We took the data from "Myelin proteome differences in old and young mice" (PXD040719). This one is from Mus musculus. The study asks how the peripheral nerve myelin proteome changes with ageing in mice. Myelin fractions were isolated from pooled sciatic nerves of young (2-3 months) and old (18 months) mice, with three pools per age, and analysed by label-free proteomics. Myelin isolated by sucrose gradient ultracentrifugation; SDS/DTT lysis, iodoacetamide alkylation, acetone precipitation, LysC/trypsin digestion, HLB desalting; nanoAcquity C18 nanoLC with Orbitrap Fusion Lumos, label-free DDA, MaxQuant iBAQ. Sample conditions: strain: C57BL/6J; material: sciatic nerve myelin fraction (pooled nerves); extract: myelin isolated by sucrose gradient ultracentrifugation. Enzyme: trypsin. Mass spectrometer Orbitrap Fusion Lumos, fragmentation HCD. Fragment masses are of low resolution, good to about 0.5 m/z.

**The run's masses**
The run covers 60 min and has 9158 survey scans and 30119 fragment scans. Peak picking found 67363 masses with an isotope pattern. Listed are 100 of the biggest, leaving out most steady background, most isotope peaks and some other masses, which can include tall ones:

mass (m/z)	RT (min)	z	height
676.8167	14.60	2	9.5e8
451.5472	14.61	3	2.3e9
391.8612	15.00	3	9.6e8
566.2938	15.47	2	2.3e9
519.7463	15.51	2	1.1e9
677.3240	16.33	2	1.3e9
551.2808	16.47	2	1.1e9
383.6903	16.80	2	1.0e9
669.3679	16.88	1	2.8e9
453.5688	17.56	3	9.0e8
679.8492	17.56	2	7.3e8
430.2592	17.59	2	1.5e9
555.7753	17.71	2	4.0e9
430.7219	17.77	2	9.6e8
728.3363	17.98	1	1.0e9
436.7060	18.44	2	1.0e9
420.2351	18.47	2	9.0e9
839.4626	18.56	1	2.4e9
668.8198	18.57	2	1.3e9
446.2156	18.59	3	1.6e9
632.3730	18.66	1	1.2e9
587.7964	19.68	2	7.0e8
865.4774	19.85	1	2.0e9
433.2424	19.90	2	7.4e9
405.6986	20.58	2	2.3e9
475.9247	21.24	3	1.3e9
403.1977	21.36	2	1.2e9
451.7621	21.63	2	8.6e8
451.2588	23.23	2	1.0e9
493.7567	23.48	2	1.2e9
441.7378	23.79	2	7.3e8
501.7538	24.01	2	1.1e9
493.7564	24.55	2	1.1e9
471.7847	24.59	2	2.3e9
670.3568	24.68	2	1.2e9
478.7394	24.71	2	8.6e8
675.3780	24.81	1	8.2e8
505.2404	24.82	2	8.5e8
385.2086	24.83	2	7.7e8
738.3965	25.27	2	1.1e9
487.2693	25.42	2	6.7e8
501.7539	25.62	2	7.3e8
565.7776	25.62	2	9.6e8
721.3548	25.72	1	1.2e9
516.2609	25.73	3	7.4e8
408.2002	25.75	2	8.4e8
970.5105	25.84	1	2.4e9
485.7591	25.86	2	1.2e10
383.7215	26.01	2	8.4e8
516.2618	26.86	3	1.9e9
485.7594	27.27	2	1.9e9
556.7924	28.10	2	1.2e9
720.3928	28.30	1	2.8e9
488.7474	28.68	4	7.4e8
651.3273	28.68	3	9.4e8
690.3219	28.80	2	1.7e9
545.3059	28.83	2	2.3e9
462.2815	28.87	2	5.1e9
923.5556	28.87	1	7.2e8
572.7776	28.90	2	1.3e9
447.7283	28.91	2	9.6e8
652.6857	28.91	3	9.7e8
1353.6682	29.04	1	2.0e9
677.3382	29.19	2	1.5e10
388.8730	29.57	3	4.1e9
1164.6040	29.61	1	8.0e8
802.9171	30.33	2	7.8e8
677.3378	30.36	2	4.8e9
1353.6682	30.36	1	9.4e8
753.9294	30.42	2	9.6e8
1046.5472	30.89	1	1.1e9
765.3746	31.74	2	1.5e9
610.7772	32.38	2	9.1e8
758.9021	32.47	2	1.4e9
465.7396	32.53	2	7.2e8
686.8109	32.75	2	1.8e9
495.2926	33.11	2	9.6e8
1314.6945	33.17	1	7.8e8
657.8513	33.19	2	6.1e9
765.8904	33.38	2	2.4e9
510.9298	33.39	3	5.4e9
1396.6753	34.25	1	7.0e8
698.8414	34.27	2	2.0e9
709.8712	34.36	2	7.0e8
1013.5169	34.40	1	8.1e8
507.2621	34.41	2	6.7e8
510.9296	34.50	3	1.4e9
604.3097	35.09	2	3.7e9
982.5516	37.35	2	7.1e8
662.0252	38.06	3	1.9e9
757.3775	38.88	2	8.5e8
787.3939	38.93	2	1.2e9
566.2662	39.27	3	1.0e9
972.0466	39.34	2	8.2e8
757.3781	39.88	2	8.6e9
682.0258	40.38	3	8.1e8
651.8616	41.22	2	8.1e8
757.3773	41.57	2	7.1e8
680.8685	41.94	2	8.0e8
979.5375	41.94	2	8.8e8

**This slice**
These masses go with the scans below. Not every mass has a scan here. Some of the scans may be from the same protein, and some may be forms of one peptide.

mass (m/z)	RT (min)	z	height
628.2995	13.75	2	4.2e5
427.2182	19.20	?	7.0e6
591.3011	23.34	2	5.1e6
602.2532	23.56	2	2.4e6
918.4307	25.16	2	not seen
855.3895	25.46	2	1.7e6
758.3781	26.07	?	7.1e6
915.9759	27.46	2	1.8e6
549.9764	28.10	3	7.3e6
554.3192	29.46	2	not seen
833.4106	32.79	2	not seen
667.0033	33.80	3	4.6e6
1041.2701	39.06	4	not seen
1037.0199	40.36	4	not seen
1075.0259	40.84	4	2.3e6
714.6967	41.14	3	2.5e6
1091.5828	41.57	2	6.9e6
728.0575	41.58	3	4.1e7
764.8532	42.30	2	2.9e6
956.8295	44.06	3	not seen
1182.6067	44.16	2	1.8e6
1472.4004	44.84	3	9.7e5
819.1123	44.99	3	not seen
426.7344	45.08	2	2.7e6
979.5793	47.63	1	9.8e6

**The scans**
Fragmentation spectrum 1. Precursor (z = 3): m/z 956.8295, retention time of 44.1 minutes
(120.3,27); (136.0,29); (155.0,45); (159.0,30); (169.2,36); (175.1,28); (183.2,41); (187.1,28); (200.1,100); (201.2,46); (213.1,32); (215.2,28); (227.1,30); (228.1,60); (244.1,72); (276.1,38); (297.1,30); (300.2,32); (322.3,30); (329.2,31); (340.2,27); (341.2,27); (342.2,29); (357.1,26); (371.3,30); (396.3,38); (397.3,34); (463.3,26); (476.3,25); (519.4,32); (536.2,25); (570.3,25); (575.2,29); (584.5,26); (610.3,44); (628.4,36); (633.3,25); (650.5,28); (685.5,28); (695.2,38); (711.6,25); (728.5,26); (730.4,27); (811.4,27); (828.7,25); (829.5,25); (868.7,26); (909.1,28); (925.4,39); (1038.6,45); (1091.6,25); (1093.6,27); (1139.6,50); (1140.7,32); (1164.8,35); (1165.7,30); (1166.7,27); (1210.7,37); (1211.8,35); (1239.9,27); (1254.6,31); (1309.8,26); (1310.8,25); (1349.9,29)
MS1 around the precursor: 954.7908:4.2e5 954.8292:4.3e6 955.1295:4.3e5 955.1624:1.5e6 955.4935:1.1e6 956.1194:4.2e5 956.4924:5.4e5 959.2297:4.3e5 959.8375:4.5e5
Peptide candidates: {"NISVTLSINEFVAAVVATLNYENEEK via the M+1 peak": "90%"}
Labelled peaks:
a2 200.1
b2 228.1
y9 1139.6
y8 1038.6
y7 925.4
b4-H2O 396.3
b13++ 695.2
y2 276.1
y10 1210.7
b6 628.4
y10 13C 1211.8
y4 519.4
y9 13C 1140.7
b3-H2O 297.1
immonium Y 136.0
b14++ 730.4
y6 811.4
immonium F 120.3
y7++ 463.3
y11 1309.8
y11 13C 1310.8
b16++ 829.5
y9++ 570.3
b8 828.7

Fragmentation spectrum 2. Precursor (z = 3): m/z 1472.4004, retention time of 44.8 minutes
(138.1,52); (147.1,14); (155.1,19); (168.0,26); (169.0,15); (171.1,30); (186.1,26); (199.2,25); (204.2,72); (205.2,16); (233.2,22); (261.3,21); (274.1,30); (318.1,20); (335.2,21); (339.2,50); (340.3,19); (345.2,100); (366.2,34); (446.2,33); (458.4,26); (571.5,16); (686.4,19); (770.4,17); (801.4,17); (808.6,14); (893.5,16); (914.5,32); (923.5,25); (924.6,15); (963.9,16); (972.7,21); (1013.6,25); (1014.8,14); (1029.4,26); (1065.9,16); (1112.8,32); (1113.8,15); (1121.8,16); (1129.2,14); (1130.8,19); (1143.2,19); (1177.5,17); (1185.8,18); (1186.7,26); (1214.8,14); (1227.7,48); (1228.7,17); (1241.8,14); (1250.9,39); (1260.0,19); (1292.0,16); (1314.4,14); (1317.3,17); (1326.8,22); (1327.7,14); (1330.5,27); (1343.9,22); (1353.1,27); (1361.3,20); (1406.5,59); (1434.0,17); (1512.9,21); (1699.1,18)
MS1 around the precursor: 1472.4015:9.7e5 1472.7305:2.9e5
Peptide candidates: {"VVPYGQSFQDGYAGIFHFQLWQFGEWVDVVIDDLLPTK via the M+1 peak": "85%"}
Labelled peaks:
y3 345.2
y11 1227.7
b7++ or y10-NH3+++ 366.2
y10 1112.8
y8 914.5
a2 171.1
y4 458.4
y16++ 923.5
y9 1013.6
b2 199.2
y12 1326.8
y13 1512.9
y6 686.4
y15 1699.1
y7 801.4
y11 13C 1228.7
y5 571.5
y10 13C 1113.8
y9 13C 1014.8
y1 147.1
y12 13C 1327.7

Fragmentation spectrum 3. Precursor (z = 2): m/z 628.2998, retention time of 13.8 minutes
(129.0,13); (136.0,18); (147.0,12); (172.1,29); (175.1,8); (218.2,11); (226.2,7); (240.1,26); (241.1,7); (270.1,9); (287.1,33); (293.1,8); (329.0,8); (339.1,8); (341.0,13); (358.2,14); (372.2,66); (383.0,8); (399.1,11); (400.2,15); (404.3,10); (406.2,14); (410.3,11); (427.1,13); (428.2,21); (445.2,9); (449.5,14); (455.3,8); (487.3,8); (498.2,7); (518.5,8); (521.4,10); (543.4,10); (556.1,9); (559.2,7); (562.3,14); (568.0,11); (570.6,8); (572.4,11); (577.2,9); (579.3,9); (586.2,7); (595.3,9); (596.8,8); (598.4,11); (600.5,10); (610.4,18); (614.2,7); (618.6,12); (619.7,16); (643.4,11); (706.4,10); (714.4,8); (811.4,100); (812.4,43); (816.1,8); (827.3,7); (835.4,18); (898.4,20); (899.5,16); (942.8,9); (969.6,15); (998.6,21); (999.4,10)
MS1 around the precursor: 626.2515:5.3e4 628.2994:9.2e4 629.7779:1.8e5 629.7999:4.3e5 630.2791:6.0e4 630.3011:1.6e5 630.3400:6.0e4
Peptide candidates: {"NGDASPAAAEPGAK": "99%"}
Labelled peaks:
y9 811.4
y4 372.2
y9 13C 812.4
b3 287.1
b2 172.1
b5-NH3 428.2
y10 898.4
y11 969.6
y9++ 406.2
b4 358.2
b5-H2O 427.1
y1 147.0
y2 218.2
y6 572.4
y7 643.4
b5 445.2
b3-NH3 270.1
y8 714.4

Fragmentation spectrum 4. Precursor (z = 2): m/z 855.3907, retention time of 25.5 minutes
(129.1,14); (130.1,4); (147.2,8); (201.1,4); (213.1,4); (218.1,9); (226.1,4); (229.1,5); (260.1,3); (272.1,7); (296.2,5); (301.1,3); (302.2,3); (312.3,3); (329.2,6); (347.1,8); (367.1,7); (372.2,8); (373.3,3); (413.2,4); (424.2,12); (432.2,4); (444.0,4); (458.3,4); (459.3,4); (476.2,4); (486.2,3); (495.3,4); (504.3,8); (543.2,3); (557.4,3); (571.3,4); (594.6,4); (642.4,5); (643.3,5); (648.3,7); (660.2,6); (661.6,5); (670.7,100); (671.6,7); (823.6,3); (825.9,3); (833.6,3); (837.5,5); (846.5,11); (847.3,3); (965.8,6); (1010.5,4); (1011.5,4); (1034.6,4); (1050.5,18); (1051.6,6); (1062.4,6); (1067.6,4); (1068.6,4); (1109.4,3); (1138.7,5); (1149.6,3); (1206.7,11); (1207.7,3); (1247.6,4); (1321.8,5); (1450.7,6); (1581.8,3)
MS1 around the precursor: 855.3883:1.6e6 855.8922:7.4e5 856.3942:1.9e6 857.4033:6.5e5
Peptide candidates: {"KMEDGVGCLETAEEAK": "99%"}
Labelled peaks:
y10 1050.5
y1-H2O 129.1
y12 1206.7
prec-H2O++ 846.5
y2 218.1
b3-NH3 372.2
b4 504.3
y3 347.1
y1 147.2
y6 648.3
b6 660.2
y3-H2O 329.2
b10 1062.4
y10 13C 1051.6
y14 1450.7
b6-H2O 642.4
y2-NH3 201.1
y4-H2O 458.3
b5-H2O 543.2
b4-H2O 486.2
y12 13C 1207.7
y11 1149.6
b2 260.1
y15 1581.8

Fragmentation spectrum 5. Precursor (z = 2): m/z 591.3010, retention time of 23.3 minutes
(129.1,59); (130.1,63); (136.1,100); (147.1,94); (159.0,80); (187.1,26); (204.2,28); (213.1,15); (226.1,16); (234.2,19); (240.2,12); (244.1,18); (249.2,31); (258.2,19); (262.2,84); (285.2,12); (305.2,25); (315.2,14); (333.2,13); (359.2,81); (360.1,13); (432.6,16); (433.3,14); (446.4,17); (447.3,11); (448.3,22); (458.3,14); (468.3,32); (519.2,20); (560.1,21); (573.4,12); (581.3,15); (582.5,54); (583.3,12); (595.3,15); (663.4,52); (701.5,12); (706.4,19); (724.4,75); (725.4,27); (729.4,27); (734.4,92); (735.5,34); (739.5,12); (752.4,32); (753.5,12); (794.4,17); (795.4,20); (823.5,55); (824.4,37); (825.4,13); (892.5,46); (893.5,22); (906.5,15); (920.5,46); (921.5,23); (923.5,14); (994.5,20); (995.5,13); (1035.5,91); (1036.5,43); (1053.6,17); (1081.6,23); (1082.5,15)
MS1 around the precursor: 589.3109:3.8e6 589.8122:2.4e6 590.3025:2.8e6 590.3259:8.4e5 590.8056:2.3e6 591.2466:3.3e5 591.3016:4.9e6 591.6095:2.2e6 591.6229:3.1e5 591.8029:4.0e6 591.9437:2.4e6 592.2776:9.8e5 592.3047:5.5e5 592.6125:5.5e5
Peptide candidates: {"RLYTEAWDK": "99%"}
Labelled peaks:
immonium Y 136.1
y1 147.1
b6 734.4
b8 1035.5
y2 262.2
immonium W 159.0
y1-NH3 130.1
a1 129.1
prec-H2O++ 582.5
b5 663.4
b7 920.5
b8 13C 1036.5
b6 13C 735.5
b7 13C 921.5
y3 448.3
y4 519.2
a6 706.4
b3 433.3

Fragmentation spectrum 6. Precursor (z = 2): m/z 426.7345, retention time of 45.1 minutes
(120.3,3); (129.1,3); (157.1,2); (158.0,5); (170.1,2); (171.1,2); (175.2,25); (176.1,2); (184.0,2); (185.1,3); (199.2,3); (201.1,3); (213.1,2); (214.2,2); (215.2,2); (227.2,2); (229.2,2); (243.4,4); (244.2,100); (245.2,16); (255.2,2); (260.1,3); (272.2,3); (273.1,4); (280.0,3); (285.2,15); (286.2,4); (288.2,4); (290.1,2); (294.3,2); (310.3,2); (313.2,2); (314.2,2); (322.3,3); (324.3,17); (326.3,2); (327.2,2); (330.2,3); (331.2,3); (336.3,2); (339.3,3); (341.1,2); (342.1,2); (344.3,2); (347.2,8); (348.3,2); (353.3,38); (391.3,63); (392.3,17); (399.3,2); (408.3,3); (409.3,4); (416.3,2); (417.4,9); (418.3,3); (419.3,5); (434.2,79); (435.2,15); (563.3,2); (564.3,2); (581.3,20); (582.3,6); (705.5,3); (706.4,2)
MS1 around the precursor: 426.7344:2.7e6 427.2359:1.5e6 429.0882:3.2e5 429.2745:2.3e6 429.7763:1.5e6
Peptide candidates: {"KDSSFIR": "35%"}
Labelled peaks:
b2 244.2
y1 175.2
y2 288.2
b3 331.2
immonium F 120.3
b2-NH3 227.2
b3-NH3 314.2

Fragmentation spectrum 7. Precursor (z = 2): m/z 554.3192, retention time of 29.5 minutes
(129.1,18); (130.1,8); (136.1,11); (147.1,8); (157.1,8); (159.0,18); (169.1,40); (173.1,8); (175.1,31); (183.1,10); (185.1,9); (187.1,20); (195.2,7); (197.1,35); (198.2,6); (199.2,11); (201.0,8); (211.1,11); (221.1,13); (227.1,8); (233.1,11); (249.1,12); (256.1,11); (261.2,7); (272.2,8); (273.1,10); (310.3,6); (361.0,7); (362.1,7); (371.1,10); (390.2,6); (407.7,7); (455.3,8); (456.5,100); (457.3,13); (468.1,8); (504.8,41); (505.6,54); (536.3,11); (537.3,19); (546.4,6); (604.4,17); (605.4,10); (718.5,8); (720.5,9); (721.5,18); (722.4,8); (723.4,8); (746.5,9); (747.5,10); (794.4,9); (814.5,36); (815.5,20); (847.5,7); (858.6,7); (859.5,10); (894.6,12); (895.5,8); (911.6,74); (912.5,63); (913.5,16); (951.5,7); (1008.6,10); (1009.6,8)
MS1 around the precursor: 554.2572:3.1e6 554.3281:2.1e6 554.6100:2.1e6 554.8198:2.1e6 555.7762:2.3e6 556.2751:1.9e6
Peptide candidates: {"VPPPLPQFGR": "75%"}
Labelled peaks:
y8++ 456.5
y8 911.6
y9++ 504.8
a2 169.1
y7 814.5
b2 197.1
y1 175.1
y7 13C 815.5
y5 604.4
y8-NH3 894.6
y9 1008.6
b8-NH3 859.5
y1-H2O 157.1
y9 13C 1009.6
y8-NH3 13C 895.5
y3-NH3 362.1
y7++ 407.7
b8-H2O 858.6

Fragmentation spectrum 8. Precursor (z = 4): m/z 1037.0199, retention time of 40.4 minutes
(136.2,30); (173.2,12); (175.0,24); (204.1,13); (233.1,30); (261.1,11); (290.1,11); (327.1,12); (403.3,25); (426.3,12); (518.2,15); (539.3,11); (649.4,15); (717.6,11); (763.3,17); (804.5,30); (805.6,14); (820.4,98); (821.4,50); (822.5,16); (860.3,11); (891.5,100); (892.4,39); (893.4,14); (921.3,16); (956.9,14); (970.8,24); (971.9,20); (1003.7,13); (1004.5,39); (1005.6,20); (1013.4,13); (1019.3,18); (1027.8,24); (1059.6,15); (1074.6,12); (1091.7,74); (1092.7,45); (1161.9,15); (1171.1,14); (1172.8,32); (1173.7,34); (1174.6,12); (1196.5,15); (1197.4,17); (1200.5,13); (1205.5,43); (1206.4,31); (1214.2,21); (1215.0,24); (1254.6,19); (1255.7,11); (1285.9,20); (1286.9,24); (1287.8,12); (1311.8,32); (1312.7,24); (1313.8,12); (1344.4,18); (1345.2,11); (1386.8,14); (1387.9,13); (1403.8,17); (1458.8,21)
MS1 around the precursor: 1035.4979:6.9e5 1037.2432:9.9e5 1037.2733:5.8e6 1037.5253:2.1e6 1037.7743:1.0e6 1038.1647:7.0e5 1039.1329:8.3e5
Peptide candidates: {"VFIYHGSPTGIITKPTQVLEGTSPYFGYSIAGNMDLDR": "99%"}
Labelled peaks:
y8 891.5
y7 820.4
y10 or b20++ 1091.7
y7 13C 821.4
b23-H2O++ 1205.5
y8 13C 892.4
y9 1004.5
y12 1311.8
b11 1172.8
b7 804.5
immonium Y 136.2
y3 403.3
y1 175.0
b18++ 970.8
y12 13C 1312.7
b23++ 1214.2
y13 1458.8
b12 1285.9
y9 13C 1005.6
y11 1254.6
b25++ 1344.4
y6 763.3
b17++ 921.3
y4 518.2
b22-H2O++ 1161.9
b10 1059.6
y5 649.4
b13 1386.8
b22++ 1171.1
b7 13C 805.6
b13 13C 1387.9
y10-NH3 1074.6
y15++ 860.3
y2 290.1
b6 717.6
y11 13C 1255.7

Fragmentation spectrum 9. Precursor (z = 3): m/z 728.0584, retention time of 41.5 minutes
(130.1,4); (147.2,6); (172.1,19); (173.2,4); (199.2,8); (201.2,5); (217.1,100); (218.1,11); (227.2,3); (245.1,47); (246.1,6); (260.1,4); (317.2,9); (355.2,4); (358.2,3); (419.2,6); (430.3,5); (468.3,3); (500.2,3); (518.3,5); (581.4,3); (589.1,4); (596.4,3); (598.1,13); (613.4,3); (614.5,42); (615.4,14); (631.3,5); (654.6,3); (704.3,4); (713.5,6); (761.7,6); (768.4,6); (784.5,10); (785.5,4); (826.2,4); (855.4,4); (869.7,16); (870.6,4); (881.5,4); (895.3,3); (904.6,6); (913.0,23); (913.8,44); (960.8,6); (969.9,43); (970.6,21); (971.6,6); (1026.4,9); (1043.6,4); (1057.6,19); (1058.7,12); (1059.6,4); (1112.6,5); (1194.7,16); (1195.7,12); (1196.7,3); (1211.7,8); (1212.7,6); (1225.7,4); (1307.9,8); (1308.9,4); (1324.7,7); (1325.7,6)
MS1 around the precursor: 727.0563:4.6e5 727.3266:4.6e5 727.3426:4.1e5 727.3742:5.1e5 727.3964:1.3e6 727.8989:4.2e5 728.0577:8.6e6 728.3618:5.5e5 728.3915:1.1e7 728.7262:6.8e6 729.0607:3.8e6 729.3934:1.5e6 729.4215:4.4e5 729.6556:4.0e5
Peptide candidates: {"MLISSEDVLHSWAVPSLGLK": "99%"}
Labelled peaks:
a2 217.1
b2 245.1
y18++ 969.9
y6 614.5
y17++ 913.0
y9 970.6
y10 1057.6
y16++ 869.7
y11 1194.7
y6 13C 615.4
y11++ 598.1
y10 13C 1058.7
y11 13C 1195.7
y8 784.5
y19++ 1026.4
y3 317.2
y12 1307.9
y7 713.5
y9 13C 971.6
y1 147.2
y4 430.3
y12 13C 1308.9
y15++ 826.2
y8 13C 785.5
y2 260.1
y1-NH3 130.1
y12++ 654.6
b3 358.2
y6-H2O 596.4
b2-H2O 227.2

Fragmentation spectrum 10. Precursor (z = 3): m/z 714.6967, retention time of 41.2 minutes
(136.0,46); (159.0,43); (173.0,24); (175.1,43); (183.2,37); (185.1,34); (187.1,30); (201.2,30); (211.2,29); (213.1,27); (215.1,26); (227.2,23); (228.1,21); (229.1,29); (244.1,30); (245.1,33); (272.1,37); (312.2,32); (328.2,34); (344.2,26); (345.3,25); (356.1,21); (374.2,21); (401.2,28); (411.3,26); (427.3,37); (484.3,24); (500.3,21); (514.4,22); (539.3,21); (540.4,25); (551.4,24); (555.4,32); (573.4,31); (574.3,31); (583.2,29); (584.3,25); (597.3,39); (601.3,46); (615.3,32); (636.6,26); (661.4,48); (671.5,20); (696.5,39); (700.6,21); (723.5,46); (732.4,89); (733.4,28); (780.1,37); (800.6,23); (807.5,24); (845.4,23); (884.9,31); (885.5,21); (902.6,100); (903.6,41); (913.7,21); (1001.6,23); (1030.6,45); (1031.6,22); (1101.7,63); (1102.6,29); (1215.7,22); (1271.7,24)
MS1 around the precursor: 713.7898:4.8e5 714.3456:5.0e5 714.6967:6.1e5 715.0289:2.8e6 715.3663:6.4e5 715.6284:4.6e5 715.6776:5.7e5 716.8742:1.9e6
Peptide candidates: {"GDSGGPLLCAGIAQGIASYVHR": "99%"}
Labelled peaks:
y8 902.6
y6 732.4
y10 1101.7
y5 661.4
y14++ 723.5
immonium Y 136.0
y9 1030.6
y1 175.1
y8 13C 903.6
y15++ 780.1
y2 312.2
y17++ 884.9
y4 574.3
y10 13C 1102.6
y6 13C 733.4
y3 411.3
y12++ 636.6
b2 173.0
y10++ 551.4
y12 1271.7
y7 845.4
b9 800.6
y9 13C 1031.6
y18++ 913.7
b5-H2O 356.1
b5 374.2

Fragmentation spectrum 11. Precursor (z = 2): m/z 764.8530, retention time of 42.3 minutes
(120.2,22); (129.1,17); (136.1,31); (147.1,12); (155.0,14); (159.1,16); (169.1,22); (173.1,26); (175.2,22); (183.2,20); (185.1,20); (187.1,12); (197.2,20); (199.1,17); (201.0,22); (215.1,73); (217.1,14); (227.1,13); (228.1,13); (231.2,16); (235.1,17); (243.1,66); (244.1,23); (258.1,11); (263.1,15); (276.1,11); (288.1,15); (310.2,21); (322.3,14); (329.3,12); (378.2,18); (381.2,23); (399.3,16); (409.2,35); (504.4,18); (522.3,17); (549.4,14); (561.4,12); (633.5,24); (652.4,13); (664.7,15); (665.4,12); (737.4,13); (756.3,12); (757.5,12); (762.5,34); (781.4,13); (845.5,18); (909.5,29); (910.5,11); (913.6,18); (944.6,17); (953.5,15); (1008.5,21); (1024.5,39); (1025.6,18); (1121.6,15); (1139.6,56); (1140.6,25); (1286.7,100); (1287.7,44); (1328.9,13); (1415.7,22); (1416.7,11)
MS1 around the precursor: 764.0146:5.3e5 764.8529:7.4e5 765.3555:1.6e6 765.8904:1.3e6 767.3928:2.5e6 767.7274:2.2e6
Peptide candidates: {"IEFDDFEECLLR": "99%"}
Labelled peaks:
y10 1286.7
a2 215.1
b2 243.1
y9 1139.6
y10 13C 1287.7
y8 1024.5
y6 762.5
y7 909.5
y9 13C 1140.6
y5 633.5
immonium F 120.2
y1 175.2
y11 1415.7
y4 504.4
y8 13C 1025.6
y9-H2O 1121.6
y11 13C 1416.7
y7 13C 910.5

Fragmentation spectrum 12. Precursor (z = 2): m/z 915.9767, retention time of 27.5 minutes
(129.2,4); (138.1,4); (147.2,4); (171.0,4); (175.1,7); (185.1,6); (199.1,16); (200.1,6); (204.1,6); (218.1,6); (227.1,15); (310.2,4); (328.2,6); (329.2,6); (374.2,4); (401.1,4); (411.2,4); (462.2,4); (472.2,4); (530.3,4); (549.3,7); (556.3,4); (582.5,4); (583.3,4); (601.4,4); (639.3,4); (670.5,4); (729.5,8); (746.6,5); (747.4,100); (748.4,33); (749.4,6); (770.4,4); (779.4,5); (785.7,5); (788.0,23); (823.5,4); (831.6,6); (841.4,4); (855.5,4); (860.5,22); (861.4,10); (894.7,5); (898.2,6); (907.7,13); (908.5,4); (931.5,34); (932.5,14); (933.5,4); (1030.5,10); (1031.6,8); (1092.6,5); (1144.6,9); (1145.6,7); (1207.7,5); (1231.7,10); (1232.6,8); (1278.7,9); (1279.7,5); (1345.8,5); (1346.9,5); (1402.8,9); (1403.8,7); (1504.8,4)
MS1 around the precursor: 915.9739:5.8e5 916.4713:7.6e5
Peptide candidates: {"LLTTGNSNVALPTSDEAK": "99%"}
Labelled peaks:
y7 747.4
y9 931.5
y7 13C 748.4
y8 860.5
a2 199.1
b2 227.1
y9 13C 932.5
prec-NH3++ 907.7
y12 1231.7
y8 13C 861.4
y10 1030.5
y11 1144.6
y14 1402.8
y12 13C 1232.6
y10 13C 1031.6
y5 549.3
y11 13C 1145.6
y14 13C 1403.8
y2 218.1
b3 328.2
y13 1345.8
y13 13C 1346.9
y1 147.2
y4 462.2
b7-NH3 670.5
b3-H2O 310.2
b4-H2O 411.2
b6-NH3 583.3
b6-H2O 582.5
y1-H2O 129.2

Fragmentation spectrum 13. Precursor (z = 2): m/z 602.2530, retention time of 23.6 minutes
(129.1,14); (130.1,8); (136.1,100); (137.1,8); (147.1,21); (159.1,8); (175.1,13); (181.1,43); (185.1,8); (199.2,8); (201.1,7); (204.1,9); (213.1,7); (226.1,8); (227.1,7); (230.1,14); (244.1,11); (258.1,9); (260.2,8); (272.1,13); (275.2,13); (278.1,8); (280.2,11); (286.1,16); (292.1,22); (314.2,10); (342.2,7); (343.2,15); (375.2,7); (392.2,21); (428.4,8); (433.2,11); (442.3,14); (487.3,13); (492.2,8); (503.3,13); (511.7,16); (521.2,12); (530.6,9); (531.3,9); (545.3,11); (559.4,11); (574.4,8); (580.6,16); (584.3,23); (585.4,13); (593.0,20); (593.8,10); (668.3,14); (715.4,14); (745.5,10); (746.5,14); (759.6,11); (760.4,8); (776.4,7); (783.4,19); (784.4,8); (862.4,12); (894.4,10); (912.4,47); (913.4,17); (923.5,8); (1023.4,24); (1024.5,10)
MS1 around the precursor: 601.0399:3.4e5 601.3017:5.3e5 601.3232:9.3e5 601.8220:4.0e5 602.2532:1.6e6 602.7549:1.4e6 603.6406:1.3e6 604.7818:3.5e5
Peptide candidates: {"YQEDFENMK": "99%"}
Labelled peaks:
y7 912.4
y8-NH3 1023.4
b2 292.1
y1 147.1
y3 392.2
y6 783.4
y7 13C 913.4
y5 668.3
y1-H2O 129.1
b2-NH3 275.2
y4-H2O 503.3
y4 521.2
y8-NH3 13C 1024.5
y7-H2O 894.4
y2 278.1
y2-H2O 260.2
y3-NH3 375.2

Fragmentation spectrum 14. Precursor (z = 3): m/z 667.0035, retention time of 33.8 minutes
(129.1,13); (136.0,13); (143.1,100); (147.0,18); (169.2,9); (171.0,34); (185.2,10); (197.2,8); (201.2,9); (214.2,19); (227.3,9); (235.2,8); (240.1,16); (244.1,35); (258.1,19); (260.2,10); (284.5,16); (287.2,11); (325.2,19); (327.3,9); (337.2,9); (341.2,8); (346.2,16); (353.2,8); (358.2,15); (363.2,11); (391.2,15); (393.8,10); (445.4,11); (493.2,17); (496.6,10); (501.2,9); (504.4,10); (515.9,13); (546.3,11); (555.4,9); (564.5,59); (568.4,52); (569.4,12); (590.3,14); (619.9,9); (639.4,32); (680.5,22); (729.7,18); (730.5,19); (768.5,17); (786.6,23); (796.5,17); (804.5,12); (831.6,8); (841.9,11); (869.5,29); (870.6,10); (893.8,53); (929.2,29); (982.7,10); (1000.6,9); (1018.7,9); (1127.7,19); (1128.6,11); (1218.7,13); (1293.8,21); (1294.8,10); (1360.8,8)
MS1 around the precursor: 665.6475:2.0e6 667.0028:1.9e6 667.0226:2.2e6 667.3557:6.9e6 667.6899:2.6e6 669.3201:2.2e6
Peptide candidates: {"GLEQIVCEPHNEINYLK": "99%"}
Labelled peaks:
a2 143.1
y9++ 564.5
y7 893.8
b2 171.0
y13++ 786.6
y11++ 680.5
y9 1127.7
y12++ 729.7
y1 147.0
immonium Y 136.0
y1-H2O 129.1
y8++ 515.9
y9 13C 1128.6
y2 260.2

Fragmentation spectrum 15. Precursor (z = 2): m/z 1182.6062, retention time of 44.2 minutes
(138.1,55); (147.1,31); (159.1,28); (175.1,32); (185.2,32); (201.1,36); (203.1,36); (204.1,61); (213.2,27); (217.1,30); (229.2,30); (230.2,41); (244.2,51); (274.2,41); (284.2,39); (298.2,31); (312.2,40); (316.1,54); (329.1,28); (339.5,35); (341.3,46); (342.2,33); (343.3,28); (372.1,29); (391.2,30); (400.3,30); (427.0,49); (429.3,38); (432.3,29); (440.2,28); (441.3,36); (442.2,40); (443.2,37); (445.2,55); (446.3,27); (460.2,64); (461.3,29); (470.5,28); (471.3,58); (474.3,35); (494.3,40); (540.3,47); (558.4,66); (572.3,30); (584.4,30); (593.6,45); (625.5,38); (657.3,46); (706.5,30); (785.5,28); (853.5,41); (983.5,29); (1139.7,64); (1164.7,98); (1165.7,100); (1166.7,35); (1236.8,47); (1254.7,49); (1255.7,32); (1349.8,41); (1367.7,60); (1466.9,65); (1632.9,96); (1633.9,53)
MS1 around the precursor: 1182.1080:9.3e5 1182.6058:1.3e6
Peptide candidates: {"SEVELVQIVIDGVNYLVDCEK": "99%"}
Labelled peaks:
b5 558.4
y13 1466.9
y10 1139.7
y12 1367.7
b4 445.2
b3 316.1
y11 1254.7
b6 657.3
y5 593.6
y4 494.3
y11 13C 1255.7
y1 147.1
b3-H2O 298.2
b2 217.1
y6 706.5
y8 983.5
b7 785.5

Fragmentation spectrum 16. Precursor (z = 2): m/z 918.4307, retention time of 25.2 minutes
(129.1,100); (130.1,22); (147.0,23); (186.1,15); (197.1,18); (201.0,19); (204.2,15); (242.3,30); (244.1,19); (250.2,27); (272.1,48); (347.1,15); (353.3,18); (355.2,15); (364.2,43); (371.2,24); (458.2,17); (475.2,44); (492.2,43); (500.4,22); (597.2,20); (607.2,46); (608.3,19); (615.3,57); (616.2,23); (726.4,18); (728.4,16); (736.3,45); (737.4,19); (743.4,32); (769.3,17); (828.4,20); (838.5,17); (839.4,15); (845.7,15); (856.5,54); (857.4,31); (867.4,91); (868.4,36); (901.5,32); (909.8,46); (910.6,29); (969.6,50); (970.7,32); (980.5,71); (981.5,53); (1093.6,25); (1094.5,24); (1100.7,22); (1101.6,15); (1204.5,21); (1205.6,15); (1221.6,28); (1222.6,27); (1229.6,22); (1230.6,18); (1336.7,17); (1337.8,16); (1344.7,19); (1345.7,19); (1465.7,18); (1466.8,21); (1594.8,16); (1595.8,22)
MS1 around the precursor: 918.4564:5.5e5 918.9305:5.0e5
Peptide candidates: {"KLEEDQIIMEDQNCK": "99%"}
Labelled peaks:
y1-H2O 129.1
y7 867.4
y8 980.5
b5 615.3
b7 856.5
y8 13C 981.5
b8 969.6
prec-H2O++ 909.8
y5 607.2
y6 736.3
y4 492.2
y3 364.2
y7 13C 868.4
b6 743.4
b8 13C 970.7
b7 13C 857.4
b2 242.3
y10 1221.6
y2 250.2
y9 1093.6
b3 371.2
b5 13C 616.2
b9 1100.7
b10 1229.6
b4 500.4
y10-NH3 1204.5
b5-H2O 597.2
y6 13C 737.4
y5 13C 608.3
b11 1344.7
b11 13C 1345.7
b3-H2O 353.3
b6-NH3 726.4
b10 13C 1230.6
y12 1465.7
b7-H2O 838.5
y11 1336.7
y11 13C 1337.8
y13 1594.8
y10-NH3 13C 1205.6
b9 13C 1101.6
y3-NH3 347.1

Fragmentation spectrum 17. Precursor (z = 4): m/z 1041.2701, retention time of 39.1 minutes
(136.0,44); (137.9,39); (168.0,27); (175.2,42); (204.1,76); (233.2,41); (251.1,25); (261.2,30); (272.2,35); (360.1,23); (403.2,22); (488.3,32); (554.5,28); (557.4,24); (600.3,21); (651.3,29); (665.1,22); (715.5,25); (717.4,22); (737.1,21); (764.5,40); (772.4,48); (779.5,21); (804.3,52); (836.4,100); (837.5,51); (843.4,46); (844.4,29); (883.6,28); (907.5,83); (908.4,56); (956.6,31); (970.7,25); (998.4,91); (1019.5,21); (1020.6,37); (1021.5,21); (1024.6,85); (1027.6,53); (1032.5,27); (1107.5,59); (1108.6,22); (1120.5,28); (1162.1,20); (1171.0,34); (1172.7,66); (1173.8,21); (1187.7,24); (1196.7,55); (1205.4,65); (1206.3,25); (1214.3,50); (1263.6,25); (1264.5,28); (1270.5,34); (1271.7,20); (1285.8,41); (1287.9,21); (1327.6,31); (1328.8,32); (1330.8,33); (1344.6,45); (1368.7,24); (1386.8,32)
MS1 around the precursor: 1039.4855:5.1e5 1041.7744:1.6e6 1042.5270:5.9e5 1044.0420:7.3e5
Peptide candidates: {"VFIYHGSPTGIITKPTQVLEGTSPYFGYSIAGNM(ox)DLDR via the M+1 peak": "50%", "VFIYHGSPTGIITKPTQ(deam)VLEGTSPYFGYSIAGNM(ox)DLDR": "35%"}
The 1 Da shift has two readings: isotope or deamidation.
Labelled peaks, taking the likeliest candidate:
y7 836.4
y8 907.5
b11 1172.7
y10 1107.5
y8 13C 908.4
y7 13C 837.5
b23++ 1214.3
b25++ 1344.6
immonium Y 136.0
y1 175.2
b12 1285.8
y9 1020.6
y11 1270.5
b22++ 1171.0
b13 1386.8
y12 1327.6
b8-H2O 883.6
y10++ 554.5
b18++ 970.7
b13-H2O 1368.7
b6 717.4
y3 or b7++ 403.2
y10 13C 1108.6
y9 13C 1021.5
b11 13C 1173.8
y6 779.5
y11 13C 1271.7

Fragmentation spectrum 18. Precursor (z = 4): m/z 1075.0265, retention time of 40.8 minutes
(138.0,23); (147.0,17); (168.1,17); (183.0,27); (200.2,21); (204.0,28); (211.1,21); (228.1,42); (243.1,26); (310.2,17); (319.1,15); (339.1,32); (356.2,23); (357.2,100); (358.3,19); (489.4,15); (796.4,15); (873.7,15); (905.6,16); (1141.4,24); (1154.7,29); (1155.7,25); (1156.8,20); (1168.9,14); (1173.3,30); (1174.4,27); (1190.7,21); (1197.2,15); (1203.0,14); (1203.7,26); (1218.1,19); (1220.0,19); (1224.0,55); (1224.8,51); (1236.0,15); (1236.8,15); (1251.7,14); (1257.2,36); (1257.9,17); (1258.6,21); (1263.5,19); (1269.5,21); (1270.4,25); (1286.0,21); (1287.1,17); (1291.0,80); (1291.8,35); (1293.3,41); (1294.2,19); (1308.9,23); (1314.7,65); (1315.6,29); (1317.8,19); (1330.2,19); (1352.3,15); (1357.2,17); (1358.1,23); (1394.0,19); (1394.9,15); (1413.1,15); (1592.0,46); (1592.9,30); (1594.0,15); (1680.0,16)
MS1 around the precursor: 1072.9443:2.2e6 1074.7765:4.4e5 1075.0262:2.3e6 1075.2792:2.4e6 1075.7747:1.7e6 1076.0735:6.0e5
Peptide candidates: {"LNQATVTSNRPGLFYGQCSEICGSNHSFMPIVLEM(ox)VPLK": "80%", "LNQATVTSNRPGLFYGQCSEICGSNHSFM(ox)PIVLEMVPLK": "5%"}
The site of the modification is ambiguous.
Labelled peaks, taking the likeliest candidate:
y3 357.2
y35+++ 1291.0
y36+++ or b36+++ 1314.7
b2 228.1
y34+++ 1257.2
y3-H2O or b3-NH3 339.1
y10 1154.7
y2-NH3 243.1
y10 13C 1155.7
b3 356.2
a2 200.2
y32+++ 1190.7
b2-NH3 211.1
y3 13C 358.3
y1 147.0

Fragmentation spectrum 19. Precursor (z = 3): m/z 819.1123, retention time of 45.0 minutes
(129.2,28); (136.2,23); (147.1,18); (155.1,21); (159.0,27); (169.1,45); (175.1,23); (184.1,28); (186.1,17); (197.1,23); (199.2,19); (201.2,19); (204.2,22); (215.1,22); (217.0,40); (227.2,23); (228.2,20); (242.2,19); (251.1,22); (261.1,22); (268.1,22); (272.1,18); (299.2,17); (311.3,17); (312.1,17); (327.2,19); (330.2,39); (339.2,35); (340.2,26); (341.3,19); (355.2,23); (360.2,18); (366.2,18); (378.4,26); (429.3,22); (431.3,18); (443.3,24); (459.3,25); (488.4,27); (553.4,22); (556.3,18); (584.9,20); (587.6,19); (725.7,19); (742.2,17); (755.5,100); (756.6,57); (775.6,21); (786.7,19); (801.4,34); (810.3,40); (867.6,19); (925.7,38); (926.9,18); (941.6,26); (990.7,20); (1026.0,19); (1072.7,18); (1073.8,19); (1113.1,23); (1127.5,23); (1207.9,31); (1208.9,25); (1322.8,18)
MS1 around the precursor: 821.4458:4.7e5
Peptide candidates: {"SELILDMFGDIFFGIPAVLLSR via the M+2 peak": "90%"}
Labelled peaks:
y7 755.5
y7 13C 756.6
b2 217.0
b3 330.2
y9 925.7
y4 488.4
y7++ 378.4
b4 443.3
y1 175.1
y5 587.6
b2-H2O 199.2
y10 1072.7
b5 556.3

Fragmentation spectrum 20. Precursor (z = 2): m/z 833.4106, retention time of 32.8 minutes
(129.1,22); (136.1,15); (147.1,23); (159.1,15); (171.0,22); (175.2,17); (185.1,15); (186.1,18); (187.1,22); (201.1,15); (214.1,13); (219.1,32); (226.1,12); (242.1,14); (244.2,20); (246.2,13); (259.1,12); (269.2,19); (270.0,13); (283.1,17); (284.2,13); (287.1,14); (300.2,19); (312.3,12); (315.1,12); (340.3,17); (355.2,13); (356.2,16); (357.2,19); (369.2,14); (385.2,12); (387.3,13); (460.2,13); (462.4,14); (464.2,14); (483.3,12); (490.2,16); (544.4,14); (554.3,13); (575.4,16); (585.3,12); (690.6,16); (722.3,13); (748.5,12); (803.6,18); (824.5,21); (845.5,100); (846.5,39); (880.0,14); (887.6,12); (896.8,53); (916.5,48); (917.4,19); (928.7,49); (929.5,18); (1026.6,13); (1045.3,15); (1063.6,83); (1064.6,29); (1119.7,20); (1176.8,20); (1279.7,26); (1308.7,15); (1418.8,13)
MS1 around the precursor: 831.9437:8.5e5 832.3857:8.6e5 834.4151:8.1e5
Peptide candidates: {"LGESCIFAPANVTSEK": "99%"}
Labelled peaks:
y8 845.5
y10 1063.6
y9 916.5
y8 13C 846.5
y10 13C 1064.6
y12 1279.7
y1 147.1
b2 171.0
y1-H2O 129.1
prec-H2O++ 824.5
y9 13C 917.4
b3 300.2
a6 575.4
b5 490.2
y4 464.2
b4-H2O 369.2
b4 387.3
y7 or y14++ 748.5
b6-H2O 585.3
y2-NH3 259.1

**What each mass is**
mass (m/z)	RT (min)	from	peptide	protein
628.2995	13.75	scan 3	NGDASPAAAEPGAK	Marcks
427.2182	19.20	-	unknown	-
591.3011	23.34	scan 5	RLYTEAWDK	Neb
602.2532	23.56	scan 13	YQEDFENMK	Neb
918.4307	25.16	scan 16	KLEEDQIIMEDQNCK	Myh9
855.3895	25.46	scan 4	KMEDGVGCLETAEEAK	Myh9
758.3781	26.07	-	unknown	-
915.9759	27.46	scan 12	LLTTGNSNVALPTSDEAK	Septin3
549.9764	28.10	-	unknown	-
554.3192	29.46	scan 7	VPPPLPQFGR (uncertain)	Ckmt2, if the peptide is right
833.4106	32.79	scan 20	LGESCIFAPANVTSEK	Hsd17b10
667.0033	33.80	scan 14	GLEQIVCEPHNEINYLK	Itga6
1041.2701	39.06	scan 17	VFIYHGSPTGIITKPTQVLEGTSPYFGYSIAGNM(ox)DLDR via the M+1 peak (uncertain)	Itga6
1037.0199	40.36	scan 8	VFIYHGSPTGIITKPTQVLEGTSPYFGYSIAGNMDLDR	Itga6
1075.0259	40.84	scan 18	LNQATVTSNRPGLFYGQCSEICGSNHSFMPIVLEM(ox)VPLK (site uncertain)	Mtco2
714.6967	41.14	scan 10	GDSGGPLLCAGIAQGIASYVHR	Cma1
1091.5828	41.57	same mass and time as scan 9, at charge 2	MLISSEDVLHSWAVPSLGLK	Mtco2
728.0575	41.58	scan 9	MLISSEDVLHSWAVPSLGLK	Mtco2
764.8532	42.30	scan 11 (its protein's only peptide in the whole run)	IEFDDFEECLLR	Ndufs5 (rests on one peptide)
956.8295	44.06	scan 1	NISVTLSINEFVAAVVATLNYENEEK via the M+1 peak	Vwa5a
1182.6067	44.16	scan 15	SEVELVQIVIDGVNYLVDCEK	Ckmt2
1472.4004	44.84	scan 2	VVPYGQSFQDGYAGIFHFQLWQFGEWVDVVIDDLLPTK via the M+1 peak	Capn1
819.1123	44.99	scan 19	SELILDMFGDIFFGIPAVLLSR via the M+2 peak	Ces1c
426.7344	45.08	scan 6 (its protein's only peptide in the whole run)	KDSSFIR (only a guess)	C6, if the peptide is right (rests on one peptide)
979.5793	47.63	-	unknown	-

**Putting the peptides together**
- Scans 4 and 16: 2 peptides of Myosin-9 (Myh9, Q8VDD5). These scans cover residues 975-989 and 1372-1387 of its 1960 residues.
- Scans 5 and 13: 2 peptides of Nebulin (Neb, A0A571BF58). These scans cover residues 307-315 and 2959-2967 of its 7523 residues.
- Scans 8, 14 and 17: 2 peptides of Integrin alpha-6 (Itga6, Q61739). These scans cover residues 407-444 and 875-891 of its 1091 residues.
- Scans 9 and 18: 2 peptides of Cytochrome c oxidase subunit 2 (Mtco2, P00405). These scans cover residues 152-171 and 179-217 of its 227 residues.